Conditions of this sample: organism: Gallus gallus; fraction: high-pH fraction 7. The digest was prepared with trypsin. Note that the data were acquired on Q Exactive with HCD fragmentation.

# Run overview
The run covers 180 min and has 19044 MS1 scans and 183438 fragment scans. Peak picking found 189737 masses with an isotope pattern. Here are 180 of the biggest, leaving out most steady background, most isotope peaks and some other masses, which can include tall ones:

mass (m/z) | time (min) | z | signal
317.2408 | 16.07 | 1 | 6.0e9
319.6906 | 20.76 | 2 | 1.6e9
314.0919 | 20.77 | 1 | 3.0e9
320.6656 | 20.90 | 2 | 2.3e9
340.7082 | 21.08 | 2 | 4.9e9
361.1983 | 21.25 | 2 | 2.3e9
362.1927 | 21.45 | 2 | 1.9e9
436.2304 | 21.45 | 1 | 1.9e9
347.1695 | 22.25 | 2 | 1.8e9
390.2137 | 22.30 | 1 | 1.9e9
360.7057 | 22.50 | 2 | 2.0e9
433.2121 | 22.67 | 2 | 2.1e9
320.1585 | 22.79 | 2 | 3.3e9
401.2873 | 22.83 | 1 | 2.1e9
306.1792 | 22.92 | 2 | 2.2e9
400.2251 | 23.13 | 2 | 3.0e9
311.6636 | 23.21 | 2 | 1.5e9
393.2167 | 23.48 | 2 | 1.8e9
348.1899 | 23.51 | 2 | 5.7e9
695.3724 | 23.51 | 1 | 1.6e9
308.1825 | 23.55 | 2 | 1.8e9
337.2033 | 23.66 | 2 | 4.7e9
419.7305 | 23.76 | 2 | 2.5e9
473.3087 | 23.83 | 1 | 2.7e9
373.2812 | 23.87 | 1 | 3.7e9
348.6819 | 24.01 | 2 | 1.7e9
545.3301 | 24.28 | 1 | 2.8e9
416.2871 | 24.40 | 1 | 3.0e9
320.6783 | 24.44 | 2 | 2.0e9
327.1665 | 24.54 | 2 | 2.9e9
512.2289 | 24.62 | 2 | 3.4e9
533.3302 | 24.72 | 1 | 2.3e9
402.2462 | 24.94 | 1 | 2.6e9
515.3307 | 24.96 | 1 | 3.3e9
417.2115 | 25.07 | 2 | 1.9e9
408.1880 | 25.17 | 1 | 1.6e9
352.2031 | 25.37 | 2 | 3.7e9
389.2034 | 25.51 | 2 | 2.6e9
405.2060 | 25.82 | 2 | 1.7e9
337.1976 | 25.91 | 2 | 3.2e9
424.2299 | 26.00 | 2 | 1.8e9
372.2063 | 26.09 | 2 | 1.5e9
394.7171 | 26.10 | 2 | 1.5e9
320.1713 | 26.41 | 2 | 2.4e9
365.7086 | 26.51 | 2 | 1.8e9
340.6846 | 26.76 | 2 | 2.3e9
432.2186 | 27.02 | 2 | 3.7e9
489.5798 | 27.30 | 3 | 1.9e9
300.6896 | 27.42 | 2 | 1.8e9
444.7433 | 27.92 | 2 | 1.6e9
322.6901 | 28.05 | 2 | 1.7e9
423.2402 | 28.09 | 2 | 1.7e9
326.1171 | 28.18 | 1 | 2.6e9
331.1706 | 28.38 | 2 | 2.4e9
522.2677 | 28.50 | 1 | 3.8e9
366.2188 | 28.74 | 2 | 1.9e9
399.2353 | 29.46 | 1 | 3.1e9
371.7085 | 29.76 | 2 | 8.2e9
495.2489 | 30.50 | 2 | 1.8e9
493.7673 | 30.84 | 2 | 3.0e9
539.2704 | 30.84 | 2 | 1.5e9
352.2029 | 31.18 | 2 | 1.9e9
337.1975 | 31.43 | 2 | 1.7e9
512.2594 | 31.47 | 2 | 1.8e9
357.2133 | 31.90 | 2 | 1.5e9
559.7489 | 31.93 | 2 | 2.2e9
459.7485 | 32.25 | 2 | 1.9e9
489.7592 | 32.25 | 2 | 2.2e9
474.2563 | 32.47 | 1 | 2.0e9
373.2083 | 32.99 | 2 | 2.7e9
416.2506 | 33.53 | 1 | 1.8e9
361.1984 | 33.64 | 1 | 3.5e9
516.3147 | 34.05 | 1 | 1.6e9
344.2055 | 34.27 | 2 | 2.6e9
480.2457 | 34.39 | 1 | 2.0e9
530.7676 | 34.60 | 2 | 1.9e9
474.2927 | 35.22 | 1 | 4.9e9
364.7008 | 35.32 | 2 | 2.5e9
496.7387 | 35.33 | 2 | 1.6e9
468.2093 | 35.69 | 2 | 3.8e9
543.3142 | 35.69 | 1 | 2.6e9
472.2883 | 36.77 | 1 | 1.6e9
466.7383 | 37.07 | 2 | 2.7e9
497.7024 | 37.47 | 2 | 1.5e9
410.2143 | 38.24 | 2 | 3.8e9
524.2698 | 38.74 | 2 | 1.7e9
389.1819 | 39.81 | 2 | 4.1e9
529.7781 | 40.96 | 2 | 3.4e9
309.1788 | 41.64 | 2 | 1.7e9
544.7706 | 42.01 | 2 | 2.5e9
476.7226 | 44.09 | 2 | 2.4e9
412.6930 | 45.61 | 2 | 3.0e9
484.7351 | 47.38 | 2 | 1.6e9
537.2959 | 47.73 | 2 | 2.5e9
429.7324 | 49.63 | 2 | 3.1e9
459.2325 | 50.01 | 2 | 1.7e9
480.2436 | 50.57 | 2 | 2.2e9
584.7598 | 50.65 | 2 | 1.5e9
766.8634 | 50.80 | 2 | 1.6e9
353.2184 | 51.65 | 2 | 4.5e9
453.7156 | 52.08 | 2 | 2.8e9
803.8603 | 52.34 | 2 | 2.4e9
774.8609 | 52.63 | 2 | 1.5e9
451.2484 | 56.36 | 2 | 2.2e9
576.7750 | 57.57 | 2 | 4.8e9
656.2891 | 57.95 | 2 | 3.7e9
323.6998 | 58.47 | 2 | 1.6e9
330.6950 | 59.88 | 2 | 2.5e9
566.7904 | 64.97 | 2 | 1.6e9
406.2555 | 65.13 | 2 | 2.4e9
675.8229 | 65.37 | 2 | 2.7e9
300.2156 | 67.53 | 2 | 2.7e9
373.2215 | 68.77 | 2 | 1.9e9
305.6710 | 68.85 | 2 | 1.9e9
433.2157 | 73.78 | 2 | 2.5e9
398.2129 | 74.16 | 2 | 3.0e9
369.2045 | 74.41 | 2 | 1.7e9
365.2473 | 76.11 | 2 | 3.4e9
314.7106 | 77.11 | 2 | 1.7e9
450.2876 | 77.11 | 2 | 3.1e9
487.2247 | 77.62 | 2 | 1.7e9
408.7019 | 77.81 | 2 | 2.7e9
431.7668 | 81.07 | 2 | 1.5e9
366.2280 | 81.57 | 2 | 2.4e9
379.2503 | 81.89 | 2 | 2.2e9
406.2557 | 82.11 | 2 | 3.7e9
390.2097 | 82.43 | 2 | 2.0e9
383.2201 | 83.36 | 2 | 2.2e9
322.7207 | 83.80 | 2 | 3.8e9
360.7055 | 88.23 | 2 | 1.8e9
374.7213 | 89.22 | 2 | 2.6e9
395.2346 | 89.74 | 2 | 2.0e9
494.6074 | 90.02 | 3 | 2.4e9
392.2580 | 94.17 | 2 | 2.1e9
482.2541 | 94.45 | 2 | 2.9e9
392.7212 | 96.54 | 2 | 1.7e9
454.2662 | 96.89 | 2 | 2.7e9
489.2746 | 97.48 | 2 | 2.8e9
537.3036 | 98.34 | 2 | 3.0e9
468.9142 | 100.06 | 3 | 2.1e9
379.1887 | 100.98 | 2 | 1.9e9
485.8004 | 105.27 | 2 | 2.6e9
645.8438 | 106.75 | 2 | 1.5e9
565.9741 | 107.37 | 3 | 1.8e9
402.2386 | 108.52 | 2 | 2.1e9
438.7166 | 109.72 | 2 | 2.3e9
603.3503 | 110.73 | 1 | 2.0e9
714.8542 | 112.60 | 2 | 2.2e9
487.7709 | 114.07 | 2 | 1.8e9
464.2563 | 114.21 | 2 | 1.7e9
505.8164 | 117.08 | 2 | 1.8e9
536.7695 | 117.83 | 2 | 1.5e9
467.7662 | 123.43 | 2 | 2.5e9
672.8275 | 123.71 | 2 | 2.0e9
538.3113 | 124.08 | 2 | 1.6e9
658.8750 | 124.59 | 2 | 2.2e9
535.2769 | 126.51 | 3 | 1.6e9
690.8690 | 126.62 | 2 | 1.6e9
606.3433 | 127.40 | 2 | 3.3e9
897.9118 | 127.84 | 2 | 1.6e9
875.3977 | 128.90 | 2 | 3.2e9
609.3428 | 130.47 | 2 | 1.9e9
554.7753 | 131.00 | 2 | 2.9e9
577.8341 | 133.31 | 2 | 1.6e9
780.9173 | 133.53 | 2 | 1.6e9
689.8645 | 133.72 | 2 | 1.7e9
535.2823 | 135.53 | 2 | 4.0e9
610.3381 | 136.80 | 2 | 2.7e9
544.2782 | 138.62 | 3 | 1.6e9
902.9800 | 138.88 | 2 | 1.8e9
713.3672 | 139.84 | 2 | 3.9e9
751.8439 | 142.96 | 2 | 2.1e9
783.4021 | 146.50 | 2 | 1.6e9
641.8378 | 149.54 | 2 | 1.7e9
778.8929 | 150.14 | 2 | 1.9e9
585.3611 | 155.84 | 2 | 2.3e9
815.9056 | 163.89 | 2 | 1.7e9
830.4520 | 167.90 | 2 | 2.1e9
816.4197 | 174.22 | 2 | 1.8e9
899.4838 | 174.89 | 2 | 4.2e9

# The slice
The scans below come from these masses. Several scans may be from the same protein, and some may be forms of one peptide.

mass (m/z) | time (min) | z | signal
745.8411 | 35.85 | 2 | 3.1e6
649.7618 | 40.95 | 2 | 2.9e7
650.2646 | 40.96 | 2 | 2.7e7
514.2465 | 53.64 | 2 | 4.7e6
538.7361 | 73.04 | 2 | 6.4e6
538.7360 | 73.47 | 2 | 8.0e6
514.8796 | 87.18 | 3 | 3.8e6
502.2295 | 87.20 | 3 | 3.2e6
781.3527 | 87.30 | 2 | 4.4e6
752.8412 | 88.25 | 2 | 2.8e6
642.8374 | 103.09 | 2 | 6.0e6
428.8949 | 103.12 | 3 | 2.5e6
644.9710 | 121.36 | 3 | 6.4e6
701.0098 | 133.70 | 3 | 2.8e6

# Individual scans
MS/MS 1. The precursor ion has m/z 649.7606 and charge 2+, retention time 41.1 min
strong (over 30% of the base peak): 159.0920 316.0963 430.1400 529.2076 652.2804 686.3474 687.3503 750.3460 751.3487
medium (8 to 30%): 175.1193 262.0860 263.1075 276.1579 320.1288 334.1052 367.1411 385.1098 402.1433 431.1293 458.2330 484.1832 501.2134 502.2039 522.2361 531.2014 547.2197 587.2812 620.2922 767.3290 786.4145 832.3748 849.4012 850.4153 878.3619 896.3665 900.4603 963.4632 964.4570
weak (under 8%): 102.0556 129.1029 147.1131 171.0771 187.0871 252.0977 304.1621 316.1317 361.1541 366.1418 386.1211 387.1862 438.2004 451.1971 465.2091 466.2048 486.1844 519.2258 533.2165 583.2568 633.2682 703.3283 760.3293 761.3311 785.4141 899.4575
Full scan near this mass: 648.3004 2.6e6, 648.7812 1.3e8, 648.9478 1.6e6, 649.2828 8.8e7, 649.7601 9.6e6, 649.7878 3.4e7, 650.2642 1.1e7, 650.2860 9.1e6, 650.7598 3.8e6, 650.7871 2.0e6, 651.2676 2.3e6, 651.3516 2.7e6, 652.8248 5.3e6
Possible peptides:
#1 ESWEM[Oxidation]NTEEK (0.90)
Assignments: 102.0556 [a1], 129.1029 [y1-H2O], 147.1131 [y1], 159.0920 [imm(W)], 276.1579 [y2], 387.1862 [y3-H2O], 533.2165 [y8-NH3++], 620.2922 [y5], 703.3283 [y6-CH4SO], 767.3290 [y6], 832.3748 [y7-CH4SO], 878.3619 [y7-H2O], 896.3665 [y7]
Probable second peptide in the scan: EGM[Oxidation]NVVEAM[Oxidation]ER [z=2] - 175.1193 [y1], 304.1621 [y2], 451.1971 [y3], 522.2361 [y4], 547.2197 [b5], 750.3460 [y6], 963.4632 [y8]

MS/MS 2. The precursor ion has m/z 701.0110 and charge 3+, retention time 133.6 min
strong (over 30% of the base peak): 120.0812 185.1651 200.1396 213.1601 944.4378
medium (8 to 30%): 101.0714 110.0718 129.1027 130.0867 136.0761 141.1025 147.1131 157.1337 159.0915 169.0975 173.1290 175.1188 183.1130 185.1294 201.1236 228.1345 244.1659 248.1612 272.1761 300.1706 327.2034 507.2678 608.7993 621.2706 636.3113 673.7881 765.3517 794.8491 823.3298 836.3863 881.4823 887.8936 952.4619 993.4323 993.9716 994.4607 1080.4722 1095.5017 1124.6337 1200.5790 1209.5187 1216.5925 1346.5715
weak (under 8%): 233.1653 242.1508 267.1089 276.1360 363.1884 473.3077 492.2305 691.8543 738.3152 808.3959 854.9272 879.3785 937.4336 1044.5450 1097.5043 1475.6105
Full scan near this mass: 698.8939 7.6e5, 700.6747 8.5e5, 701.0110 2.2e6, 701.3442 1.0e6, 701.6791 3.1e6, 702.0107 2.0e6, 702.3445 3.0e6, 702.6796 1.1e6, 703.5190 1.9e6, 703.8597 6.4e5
Possible peptides:
#1 IVLWLEHESGLSDEEDTK isolated at M+1 (0.99)
Assignments: 110.0718 [imm(H)], 129.1027 [y1-H2O], 130.0867 [y1-NH3], 147.1131 [y1], 159.0915 [imm(W)], 173.1290 [internal LS-CO], 183.1130 [internal LS-H2O], 185.1651 [a2], 201.1236 [internal LS], 213.1601 [b2], 248.1612 [y2], 267.1089 [internal EH], 272.1761 [internal LW-CO], 300.1706 [internal LW], 363.1884 [y3], 492.2305 [y4], 621.2706 [y5], 673.7881 [y12++], 738.3152 [y13++], 794.8491 [y14++], 823.3298 [y7], 879.3785 [y15-NH3++], 887.8936 [y15++], 944.4378 [y16++], 993.4323 [y9], 993.9716 [y17++], 1080.4722 [y10], 1209.5187 [y11], 1346.5715 [y12], 1475.6105 [y13]

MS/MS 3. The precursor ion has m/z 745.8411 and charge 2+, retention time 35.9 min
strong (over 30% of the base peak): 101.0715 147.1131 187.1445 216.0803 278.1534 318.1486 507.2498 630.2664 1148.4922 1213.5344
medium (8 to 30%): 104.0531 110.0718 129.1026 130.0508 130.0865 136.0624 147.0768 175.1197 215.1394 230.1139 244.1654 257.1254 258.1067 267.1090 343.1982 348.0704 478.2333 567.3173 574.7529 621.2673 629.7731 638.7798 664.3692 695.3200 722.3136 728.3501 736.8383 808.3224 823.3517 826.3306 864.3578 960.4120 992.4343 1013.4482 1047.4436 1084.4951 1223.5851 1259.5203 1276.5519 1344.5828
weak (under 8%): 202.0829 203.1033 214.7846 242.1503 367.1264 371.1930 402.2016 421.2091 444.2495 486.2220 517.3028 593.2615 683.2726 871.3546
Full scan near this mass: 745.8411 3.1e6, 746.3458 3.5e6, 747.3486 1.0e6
Possible peptides:
#1 TLQTSHTEDAEMK (0.99)
Assignments: 101.0715 [imm(Q)], 104.0531 [imm(M)], 110.0718 [imm(H)], 129.1026 [y1-H2O], 130.0865 [y1-NH3], 147.1131 [y1], 187.1445 [a2], 215.1394 [b2], 230.1139 [internal QT], 242.1503 [internal LQ], 278.1534 [y2], 343.1982 [b3], 444.2495 [b4], 478.2333 [y4], 574.7529 [y10++], 593.2615 [y5], 629.7731 [y11-H2O++], 630.2664 [y11-NH3++], 638.7798 [y11++], 695.3200 [y12++], 736.8383 [precursor-H2O++], 823.3517 [y7], 960.4120 [y8], 1013.4482 [b9], 1047.4436 [y9], 1084.4951 [b10], 1148.4922 [y10], 1213.5344 [b11], 1259.5203 [y11-NH3], 1276.5519 [y11], 1344.5828 [b12]

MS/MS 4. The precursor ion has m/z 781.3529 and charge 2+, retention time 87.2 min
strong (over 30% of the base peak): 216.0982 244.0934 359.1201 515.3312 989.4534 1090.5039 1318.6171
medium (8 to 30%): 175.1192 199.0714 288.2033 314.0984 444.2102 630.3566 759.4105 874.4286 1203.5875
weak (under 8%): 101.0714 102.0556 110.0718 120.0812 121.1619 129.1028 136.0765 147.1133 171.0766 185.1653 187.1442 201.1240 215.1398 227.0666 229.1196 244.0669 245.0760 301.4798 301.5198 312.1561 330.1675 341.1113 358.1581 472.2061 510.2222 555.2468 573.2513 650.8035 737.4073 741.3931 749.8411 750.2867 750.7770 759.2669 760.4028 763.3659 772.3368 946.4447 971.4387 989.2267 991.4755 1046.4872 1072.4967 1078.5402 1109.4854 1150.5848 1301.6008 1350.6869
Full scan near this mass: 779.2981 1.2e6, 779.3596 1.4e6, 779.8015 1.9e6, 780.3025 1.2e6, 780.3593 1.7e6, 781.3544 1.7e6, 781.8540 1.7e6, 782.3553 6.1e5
Possible peptides:
#1 GE[Carbamidomethyl]DLTDDEDGGIIR (0.50)
#2 [Carbamidomethyl]-GEDLTDDEDGGIIR (0.25)
#3 something unlisted (0.25)
The peaks do not settle the modification site.
Assignments (first sequence): 102.0556 [imm(E)], 175.1192 [y1], 187.1442 [internal LT-CO], 201.1240 [internal DL-CO], 215.1398 [internal LT], 216.0982 [a2], 227.0666 [internal DE-H2O], 229.1196 [internal DL], 244.0934 [b2], 245.0760 [internal DE], 288.2033 [y2], 312.1561 [internal DLT-H2O], 330.1675 [internal DLT], 341.1113 [b3-H2O], 359.1201 [b3], 444.2102 [a4], 472.2061 [b4], 515.3312 [y5], 555.2468 [b5-H2O], 573.2513 [b5], 630.3566 [y6], 650.8035 [y12-H2O++], 741.3931 [y7-H2O], 874.4286 [y8], 971.4387 [y9-H2O], 989.4534 [y9], 1072.4967 [y10-H2O], 1090.5039 [y10], 1203.5875 [y11], 1318.6171 [y12]

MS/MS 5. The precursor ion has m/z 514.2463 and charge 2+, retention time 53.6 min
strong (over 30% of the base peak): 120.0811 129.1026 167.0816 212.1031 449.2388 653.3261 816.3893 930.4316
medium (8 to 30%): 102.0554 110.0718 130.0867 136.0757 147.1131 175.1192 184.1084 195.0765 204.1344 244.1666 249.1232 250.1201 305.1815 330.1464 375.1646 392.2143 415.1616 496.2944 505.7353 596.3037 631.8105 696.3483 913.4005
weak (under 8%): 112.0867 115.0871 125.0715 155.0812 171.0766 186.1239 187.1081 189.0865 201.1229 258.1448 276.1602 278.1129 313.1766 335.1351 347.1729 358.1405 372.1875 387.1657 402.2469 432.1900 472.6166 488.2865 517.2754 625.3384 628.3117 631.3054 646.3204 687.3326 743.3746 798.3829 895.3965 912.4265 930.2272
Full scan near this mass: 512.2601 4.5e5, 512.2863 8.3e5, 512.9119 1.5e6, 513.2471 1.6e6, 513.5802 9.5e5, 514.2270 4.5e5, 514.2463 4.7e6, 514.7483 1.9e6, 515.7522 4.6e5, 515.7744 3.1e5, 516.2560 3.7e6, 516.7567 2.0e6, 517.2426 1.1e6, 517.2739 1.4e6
Possible peptides:
#1 PNYGFGSTGK (0.99)
Assignments: 120.0811 [imm(F)], 129.1026 [y1-H2O], 130.0867 [y1-NH3], 136.0757 [imm(Y)], 147.1131 [y1], 171.0766 [internal ST-H2O], 184.1084 [a2], 186.1239 [y2-H2O], 187.1081 [y2-NH3], 189.0865 [internal ST], 195.0765 [b2-NH3], 204.1344 [y2], 212.1031 [b2], 250.1201 [internal NY-CO], 278.1129 [internal NY], 305.1815 [y3], 335.1351 [internal NYG], 347.1729 [a3], 358.1405 [b3-NH3], 375.1646 [b3], 392.2143 [y4], 415.1616 [b4-NH3], 432.1900 [b4], 449.2388 [y5], 505.7353 [precursor-NH3++], 596.3037 [y6], 653.3261 [y7], 798.3829 [y8-H2O], 816.3893 [y8], 912.4265 [y9-H2O], 913.4005 [y9-NH3], 930.4316 [y9]

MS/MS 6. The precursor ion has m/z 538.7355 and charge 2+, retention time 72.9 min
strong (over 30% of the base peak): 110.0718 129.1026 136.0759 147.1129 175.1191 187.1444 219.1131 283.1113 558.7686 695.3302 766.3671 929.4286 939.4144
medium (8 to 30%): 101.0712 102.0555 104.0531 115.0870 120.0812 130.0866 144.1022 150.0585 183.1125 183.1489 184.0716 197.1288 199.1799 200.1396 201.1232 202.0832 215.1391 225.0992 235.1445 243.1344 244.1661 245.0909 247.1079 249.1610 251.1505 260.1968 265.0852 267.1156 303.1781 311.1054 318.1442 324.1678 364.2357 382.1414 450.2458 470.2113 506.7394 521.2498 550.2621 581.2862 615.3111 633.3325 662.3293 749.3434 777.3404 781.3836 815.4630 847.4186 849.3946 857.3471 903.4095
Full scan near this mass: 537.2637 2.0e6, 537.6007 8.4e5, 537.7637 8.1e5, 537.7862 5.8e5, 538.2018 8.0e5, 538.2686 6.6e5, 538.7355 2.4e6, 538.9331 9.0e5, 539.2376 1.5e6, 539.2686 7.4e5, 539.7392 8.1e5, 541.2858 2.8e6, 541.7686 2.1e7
Possible peptides:
#1 M[Oxidation]YANMFQR (0.99)
Assignments: 101.0712 [imm(Q)], 104.0531 [imm(M)], 120.0812 [imm(F)], 136.0759 [imm(Y)], 175.1191 [y1], 247.1079 [b2-CH4SO], 283.1113 [a2], 303.1781 [y2], 311.1054 [b2], 318.1442 [b3-CH4SO], 382.1414 [b3], 450.2458 [y3], 506.7394 [precursor-CH4SO++], 581.2862 [y4], 695.3302 [y5], 749.3434 [y6-NH3], 766.3671 [y6], 929.4286 [y7]

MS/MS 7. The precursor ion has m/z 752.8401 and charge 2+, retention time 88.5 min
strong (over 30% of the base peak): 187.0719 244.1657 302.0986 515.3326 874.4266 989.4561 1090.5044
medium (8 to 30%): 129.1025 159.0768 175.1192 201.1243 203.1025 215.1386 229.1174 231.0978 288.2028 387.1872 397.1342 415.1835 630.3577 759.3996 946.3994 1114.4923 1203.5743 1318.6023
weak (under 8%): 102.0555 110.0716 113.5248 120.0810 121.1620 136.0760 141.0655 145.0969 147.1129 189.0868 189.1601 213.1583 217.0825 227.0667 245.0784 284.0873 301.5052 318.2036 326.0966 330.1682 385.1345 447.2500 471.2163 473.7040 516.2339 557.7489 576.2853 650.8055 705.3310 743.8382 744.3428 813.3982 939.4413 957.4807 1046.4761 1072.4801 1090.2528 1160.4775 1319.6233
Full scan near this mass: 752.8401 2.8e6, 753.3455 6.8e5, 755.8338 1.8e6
Possible peptides:
#1 GEDLTDDEDGGIIR (0.99)
Assignments: 102.0555 [imm(E)], 159.0768 [a2], 175.1192 [y1], 187.0719 [b2], 189.0868 [internal TD-CO], 201.1243 [internal DL-CO], 215.1386 [internal LT], 217.0825 [internal TD], 227.0667 [internal ED-H2O], 229.1174 [internal DL], 245.0784 [internal ED], 284.0873 [b3-H2O], 288.2028 [y2], 302.0986 [b3], 330.1682 [internal DLT], 387.1872 [a4], 415.1835 [b4], 515.3326 [y5], 516.2339 [b5], 630.3577 [y6], 650.8055 [y12-H2O++], 743.8382 [precursor-H2O++], 744.3428 [precursor-H2O++ M+1], 759.3996 [y7], 874.4266 [y8], 989.4561 [y9], 1090.5044 [y10], 1318.6023 [y12]

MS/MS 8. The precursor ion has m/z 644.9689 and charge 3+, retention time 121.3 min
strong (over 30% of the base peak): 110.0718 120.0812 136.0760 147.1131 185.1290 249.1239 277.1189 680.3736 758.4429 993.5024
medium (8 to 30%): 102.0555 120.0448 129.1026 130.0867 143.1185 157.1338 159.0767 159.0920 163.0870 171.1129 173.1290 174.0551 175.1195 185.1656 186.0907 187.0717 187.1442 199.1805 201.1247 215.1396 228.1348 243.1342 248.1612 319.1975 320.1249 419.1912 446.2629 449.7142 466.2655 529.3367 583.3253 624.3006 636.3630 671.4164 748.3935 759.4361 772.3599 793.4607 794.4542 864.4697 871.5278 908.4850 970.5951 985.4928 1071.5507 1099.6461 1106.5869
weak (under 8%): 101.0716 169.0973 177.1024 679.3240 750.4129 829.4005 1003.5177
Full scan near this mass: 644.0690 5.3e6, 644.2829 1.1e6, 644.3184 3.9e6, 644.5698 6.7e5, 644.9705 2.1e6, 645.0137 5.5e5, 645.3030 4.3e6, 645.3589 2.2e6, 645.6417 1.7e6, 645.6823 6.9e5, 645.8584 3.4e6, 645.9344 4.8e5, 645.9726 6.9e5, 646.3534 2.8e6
Possible peptides:
#1 FEIGEGDNYDLPHGLEK (0.99)
Assignments: 102.0555 [imm(E)], 110.0718 [imm(H)], 120.0812 [imm(F)], 129.1026 [y1-H2O], 130.0867 [y1-NH3], 136.0760 [imm(Y)], 143.1185 [internal IG-CO], 147.1131 [y1], 159.0767 [internal GE-CO], 171.1129 [internal IG], 187.0717 [internal GE], 215.1396 [internal EI-CO], 243.1342 [internal EI], 249.1239 [a2], 277.1189 [b2], 446.2629 [y4], 583.3253 [y5], 679.3240 [y12++], 680.3736 [y6], 772.3599 [y14++], 793.4607 [y7], 908.4850 [y8], 1071.5507 [y9]

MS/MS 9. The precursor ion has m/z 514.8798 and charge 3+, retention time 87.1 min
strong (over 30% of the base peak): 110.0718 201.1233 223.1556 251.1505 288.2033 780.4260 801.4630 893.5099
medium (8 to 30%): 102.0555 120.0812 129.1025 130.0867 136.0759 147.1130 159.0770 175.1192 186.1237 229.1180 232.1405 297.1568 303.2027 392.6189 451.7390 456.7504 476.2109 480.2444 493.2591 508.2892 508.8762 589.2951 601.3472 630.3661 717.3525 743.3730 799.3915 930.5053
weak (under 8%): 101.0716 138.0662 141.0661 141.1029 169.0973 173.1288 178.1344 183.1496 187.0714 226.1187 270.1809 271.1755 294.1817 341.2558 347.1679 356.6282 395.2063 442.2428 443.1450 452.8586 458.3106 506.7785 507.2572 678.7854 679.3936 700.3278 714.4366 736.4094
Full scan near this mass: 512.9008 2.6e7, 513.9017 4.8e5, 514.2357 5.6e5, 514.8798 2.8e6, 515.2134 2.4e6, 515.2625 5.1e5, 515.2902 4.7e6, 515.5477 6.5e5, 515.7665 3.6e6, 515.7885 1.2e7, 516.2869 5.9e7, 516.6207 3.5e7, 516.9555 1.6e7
Possible peptides:
#1 GEDLTDDEDGGIIR with a calcium ion in place of two protons (+37.947 Da); the site is not settled (0.40)
#2 something unlisted (0.60)
Assignments: 102.0555 [imm(E)], 159.0770 [a2], 175.1192 [y1], 187.0714 [b2], 271.1755 [y2-NH3], 288.2033 [y2], 452.8586 [y12+++], 458.3106 [y4], 508.8762 [precursor-H2O+++], 630.3661 [y6], 678.7854 [y12++]

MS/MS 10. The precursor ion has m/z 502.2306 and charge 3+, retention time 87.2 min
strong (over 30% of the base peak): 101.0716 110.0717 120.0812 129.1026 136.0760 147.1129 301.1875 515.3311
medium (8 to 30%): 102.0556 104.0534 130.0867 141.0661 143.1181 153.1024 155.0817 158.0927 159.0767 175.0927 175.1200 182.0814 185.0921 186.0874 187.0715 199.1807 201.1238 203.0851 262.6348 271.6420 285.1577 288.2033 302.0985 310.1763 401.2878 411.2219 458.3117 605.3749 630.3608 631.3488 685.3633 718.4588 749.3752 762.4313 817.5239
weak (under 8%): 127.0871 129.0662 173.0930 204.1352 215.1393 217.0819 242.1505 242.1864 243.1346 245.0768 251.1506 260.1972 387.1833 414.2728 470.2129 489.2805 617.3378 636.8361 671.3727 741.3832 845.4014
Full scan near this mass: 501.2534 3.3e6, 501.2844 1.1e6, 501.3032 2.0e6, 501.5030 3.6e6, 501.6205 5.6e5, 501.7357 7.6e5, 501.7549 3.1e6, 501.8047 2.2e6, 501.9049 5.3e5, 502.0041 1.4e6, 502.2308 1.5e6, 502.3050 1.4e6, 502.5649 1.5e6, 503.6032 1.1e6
Same neutral mass as scan 7, in a different charge state. Recurring here: scan 7's b2, b3, y1, y2, y5 and y6.
Possible peptides:
#1 GEDLTDDEDGGIIR (0.99)
Assignments: 102.0556 [imm(E)], 158.0927 [y1-NH3], 159.0767 [a2], 175.1200 [y1], 187.0715 [b2], 288.2033 [y2], 302.0985 [b3], 401.2878 [y3], 458.3117 [y4], 515.3311 [y5], 630.3608 [y6], 741.3832 [y7-H2O]

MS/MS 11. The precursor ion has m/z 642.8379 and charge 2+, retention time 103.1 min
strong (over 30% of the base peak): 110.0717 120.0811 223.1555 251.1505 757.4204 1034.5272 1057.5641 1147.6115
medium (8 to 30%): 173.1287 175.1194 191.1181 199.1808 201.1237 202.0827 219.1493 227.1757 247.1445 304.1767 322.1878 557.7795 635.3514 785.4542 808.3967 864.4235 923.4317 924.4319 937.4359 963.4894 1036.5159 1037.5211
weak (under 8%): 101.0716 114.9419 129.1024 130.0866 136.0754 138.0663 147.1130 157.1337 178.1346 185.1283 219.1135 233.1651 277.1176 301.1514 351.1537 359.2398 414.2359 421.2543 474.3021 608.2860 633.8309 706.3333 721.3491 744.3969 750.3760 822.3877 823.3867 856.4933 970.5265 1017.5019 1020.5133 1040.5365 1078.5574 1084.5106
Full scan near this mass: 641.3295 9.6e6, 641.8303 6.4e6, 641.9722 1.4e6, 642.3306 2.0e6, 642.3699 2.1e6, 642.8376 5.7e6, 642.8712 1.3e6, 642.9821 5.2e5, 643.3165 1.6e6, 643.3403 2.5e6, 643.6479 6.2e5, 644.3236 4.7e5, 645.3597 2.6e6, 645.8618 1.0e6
Possible peptides:
#1 HLAVNDFELAR (0.99)
Assignments: 110.0717 [imm(H)], 120.0811 [imm(F)], 157.1337 [internal LA-CO], 175.1194 [y1], 185.1283 [internal LA], 223.1555 [a2], 251.1505 [b2], 277.1176 [internal FE], 304.1767 [b3-H2O], 322.1878 [b3], 359.2398 [y3], 421.2543 [b4], 633.8309 [precursor-H2O++], 635.3514 [y5], 750.3760 [y6], 864.4235 [y7], 963.4894 [y8], 1017.5019 [y9-NH3], 1034.5272 [y9], 1147.6115 [y10]

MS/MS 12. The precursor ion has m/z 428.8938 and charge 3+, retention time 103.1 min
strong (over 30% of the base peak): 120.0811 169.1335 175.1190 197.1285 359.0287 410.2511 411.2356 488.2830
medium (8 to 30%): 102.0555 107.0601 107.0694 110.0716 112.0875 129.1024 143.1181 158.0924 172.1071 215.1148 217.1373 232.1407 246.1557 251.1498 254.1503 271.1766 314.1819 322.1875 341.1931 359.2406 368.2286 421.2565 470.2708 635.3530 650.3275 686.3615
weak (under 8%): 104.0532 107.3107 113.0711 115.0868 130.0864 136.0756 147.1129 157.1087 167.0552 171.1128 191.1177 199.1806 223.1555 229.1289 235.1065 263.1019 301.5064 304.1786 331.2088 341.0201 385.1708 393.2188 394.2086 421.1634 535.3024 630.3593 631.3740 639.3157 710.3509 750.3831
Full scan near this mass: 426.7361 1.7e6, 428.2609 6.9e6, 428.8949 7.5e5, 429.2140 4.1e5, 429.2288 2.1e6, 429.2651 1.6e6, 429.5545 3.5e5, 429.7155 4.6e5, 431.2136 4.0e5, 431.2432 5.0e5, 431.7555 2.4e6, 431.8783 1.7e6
The same neutral mass as scan 11, at another charge and at about the same time. The peaks in common include that scan's b2, b3, b4, y1, y3, y5 and y6.
Possible peptides:
#1 HLAVNDFELAR (0.99)
Assignments: 102.0555 [imm(E)], 110.0716 [imm(H)], 112.0875 [imm(R-NH3)], 120.0811 [imm(F)], 157.1087 [y1-H2O], 158.0924 [y1-NH3], 175.1190 [y1], 223.1555 [a2], 229.1289 [y2-NH3], 246.1557 [y2], 251.1498 [b2], 304.1786 [b3-H2O], 322.1875 [b3], 359.2406 [y3], 421.2565 [b4], 470.2708 [y4-H2O], 488.2830 [y4], 535.3024 [b5], 635.3530 [y5], 650.3275 [b6], 750.3831 [y6]

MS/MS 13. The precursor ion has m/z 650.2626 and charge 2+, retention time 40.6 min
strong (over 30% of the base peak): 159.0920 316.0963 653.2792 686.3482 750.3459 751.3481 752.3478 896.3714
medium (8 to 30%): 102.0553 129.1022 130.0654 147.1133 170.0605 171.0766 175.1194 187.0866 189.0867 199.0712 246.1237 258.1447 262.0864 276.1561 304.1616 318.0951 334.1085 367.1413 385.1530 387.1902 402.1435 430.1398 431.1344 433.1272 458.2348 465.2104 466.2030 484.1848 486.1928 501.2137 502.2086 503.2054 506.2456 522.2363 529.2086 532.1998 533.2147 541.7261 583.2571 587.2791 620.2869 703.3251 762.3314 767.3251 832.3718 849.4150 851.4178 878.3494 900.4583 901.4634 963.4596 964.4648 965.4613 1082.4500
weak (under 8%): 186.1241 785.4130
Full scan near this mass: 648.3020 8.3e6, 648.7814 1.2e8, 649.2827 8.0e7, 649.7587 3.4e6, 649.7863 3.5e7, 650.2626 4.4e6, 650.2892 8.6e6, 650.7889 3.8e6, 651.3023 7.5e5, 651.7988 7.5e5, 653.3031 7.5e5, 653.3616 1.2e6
Possible peptides:
#1 ESWEM[Oxidation]NTEEK isolated at M+1 (0.99)
Assignments: 102.0553 [a1], 129.1022 [y1-H2O], 147.1133 [y1], 159.0920 [imm(W)], 189.0867 [a2], 199.0712 [b2-H2O], 258.1447 [y2-H2O], 276.1561 [y2], 385.1530 [b3-H2O], 387.1902 [y3-H2O], 506.2456 [y4], 532.1998 [b4], 533.2147 [y8-NH3++], 541.7261 [y8++], 620.2869 [y5], 703.3251 [y6-CH4SO], 767.3251 [y6], 832.3718 [y7-CH4SO], 878.3494 [y7-H2O], 896.3714 [y7], 1082.4500 [y8]

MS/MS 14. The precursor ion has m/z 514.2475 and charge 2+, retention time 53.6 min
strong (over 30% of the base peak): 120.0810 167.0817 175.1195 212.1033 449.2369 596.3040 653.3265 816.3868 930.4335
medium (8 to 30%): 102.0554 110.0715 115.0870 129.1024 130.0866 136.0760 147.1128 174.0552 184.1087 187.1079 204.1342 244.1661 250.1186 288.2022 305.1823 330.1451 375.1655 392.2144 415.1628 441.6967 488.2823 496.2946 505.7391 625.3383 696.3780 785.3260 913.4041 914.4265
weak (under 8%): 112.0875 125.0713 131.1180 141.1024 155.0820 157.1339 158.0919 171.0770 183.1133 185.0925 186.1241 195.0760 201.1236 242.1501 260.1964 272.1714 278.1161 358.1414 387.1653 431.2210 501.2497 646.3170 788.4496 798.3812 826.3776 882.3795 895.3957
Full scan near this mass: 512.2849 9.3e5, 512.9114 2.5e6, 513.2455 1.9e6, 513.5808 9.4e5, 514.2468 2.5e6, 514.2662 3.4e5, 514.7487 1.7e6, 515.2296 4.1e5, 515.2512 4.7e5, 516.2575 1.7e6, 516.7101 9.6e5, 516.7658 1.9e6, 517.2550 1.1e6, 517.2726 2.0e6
Same precursor as scan 5 and at about the same time. Shared peaks include that scan's y2, y3, y4, y5, y6, y7, y8 and y9.
Possible peptides:
#1 PNYGFGSTGK (0.99)
Assignments: 120.0810 [imm(F)], 129.1024 [y1-H2O], 130.0866 [y1-NH3], 136.0760 [imm(Y)], 147.1128 [y1], 184.1087 [a2], 186.1241 [y2-H2O], 187.1079 [y2-NH3], 195.0760 [b2-NH3], 204.1342 [y2], 212.1033 [b2], 250.1186 [internal NY-CO], 278.1161 [internal NY], 305.1823 [y3], 358.1414 [b3-NH3], 375.1655 [b3], 392.2144 [y4], 415.1628 [b4-NH3], 431.2210 [y5-H2O], 449.2369 [y5], 596.3040 [y6], 653.3265 [y7], 798.3812 [y8-H2O], 816.3868 [y8], 913.4041 [y9-NH3], 930.4335 [y9]

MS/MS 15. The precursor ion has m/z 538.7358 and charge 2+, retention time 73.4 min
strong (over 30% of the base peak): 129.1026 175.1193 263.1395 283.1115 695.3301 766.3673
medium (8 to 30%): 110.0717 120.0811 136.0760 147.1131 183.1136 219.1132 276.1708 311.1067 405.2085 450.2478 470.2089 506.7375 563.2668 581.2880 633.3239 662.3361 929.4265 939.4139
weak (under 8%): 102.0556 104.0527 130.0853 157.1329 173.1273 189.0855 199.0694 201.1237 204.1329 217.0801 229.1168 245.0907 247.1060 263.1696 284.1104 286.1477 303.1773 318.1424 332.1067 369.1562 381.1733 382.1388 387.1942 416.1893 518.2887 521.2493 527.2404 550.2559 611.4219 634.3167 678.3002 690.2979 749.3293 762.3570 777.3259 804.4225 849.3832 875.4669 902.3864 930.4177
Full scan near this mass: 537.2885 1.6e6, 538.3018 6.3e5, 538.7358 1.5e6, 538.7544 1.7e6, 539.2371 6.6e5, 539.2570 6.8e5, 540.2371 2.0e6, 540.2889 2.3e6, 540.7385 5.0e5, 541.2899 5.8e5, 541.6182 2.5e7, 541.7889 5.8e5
The same precursor as scan 6. Shared peaks include that scan's b3, y1, y2, y3, y4, y5, y6 and y7.
Possible peptides:
#1 M[Oxidation]YANMFQR (0.99)
Assignments: 104.0527 [imm(M)], 120.0811 [imm(F)], 136.0760 [imm(Y)], 175.1193 [y1], 247.1060 [b2-CH4SO], 283.1115 [a2], 286.1477 [y2-NH3], 303.1773 [y2], 311.1067 [b2], 318.1424 [b3-CH4SO], 382.1388 [b3], 450.2478 [y3], 506.7375 [precursor-CH4SO++], 581.2880 [y4], 678.3002 [y5-NH3], 695.3301 [y5], 766.3673 [y6], 929.4265 [y7]

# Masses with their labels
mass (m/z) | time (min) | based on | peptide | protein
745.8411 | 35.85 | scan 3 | TLQTSHTEDAEMK | FKBP4
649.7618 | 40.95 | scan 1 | ESWEM[Oxidation]NTEEK | FKBP4
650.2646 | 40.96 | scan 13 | ESWEM[Oxidation]NTEEK isolated at M+1 | FKBP4
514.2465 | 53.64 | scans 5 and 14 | PNYGFGSTGK | FKBP4
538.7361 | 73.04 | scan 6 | M[Oxidation]YANMFQR | FKBP4
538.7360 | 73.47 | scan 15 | M[Oxidation]YANMFQR | FKBP4
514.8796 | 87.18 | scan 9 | GEDLTDDEDGGIIR, carrying a calcium ion in place of two protons (+37.947 Da) at an undetermined site (only a guess) | FKBP4, if the peptide is right
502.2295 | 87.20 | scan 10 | GEDLTDDEDGGIIR | FKBP4
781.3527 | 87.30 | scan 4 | GE[Carbamidomethyl]DLTDDEDGGIIR (only a guess) | FKBP4, if the peptide is right
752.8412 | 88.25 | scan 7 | GEDLTDDEDGGIIR | FKBP4
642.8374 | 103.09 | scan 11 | HLAVNDFELAR | FKBP4
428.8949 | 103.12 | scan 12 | HLAVNDFELAR | FKBP4
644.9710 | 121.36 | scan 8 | FEIGEGDNYDLPHGLEK | FKBP4
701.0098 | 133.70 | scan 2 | IVLWLEHESGLSDEEDTK isolated at M+1 | FKBP4

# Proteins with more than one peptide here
- Scans 1, 2, 3, 5, 6, 7, 8, 10, 11, 12, 13, 14 and 15: 8 peptides of peptidylprolyl isomerase (FKBP4, A0A3Q2U9P1). These scans cover residues 132-145, 183-199, 216-225, 250-259, 289-306, 356-366, 403-410 and 421-433 of its 464 residues. Scans 4 and 9 may belong here too.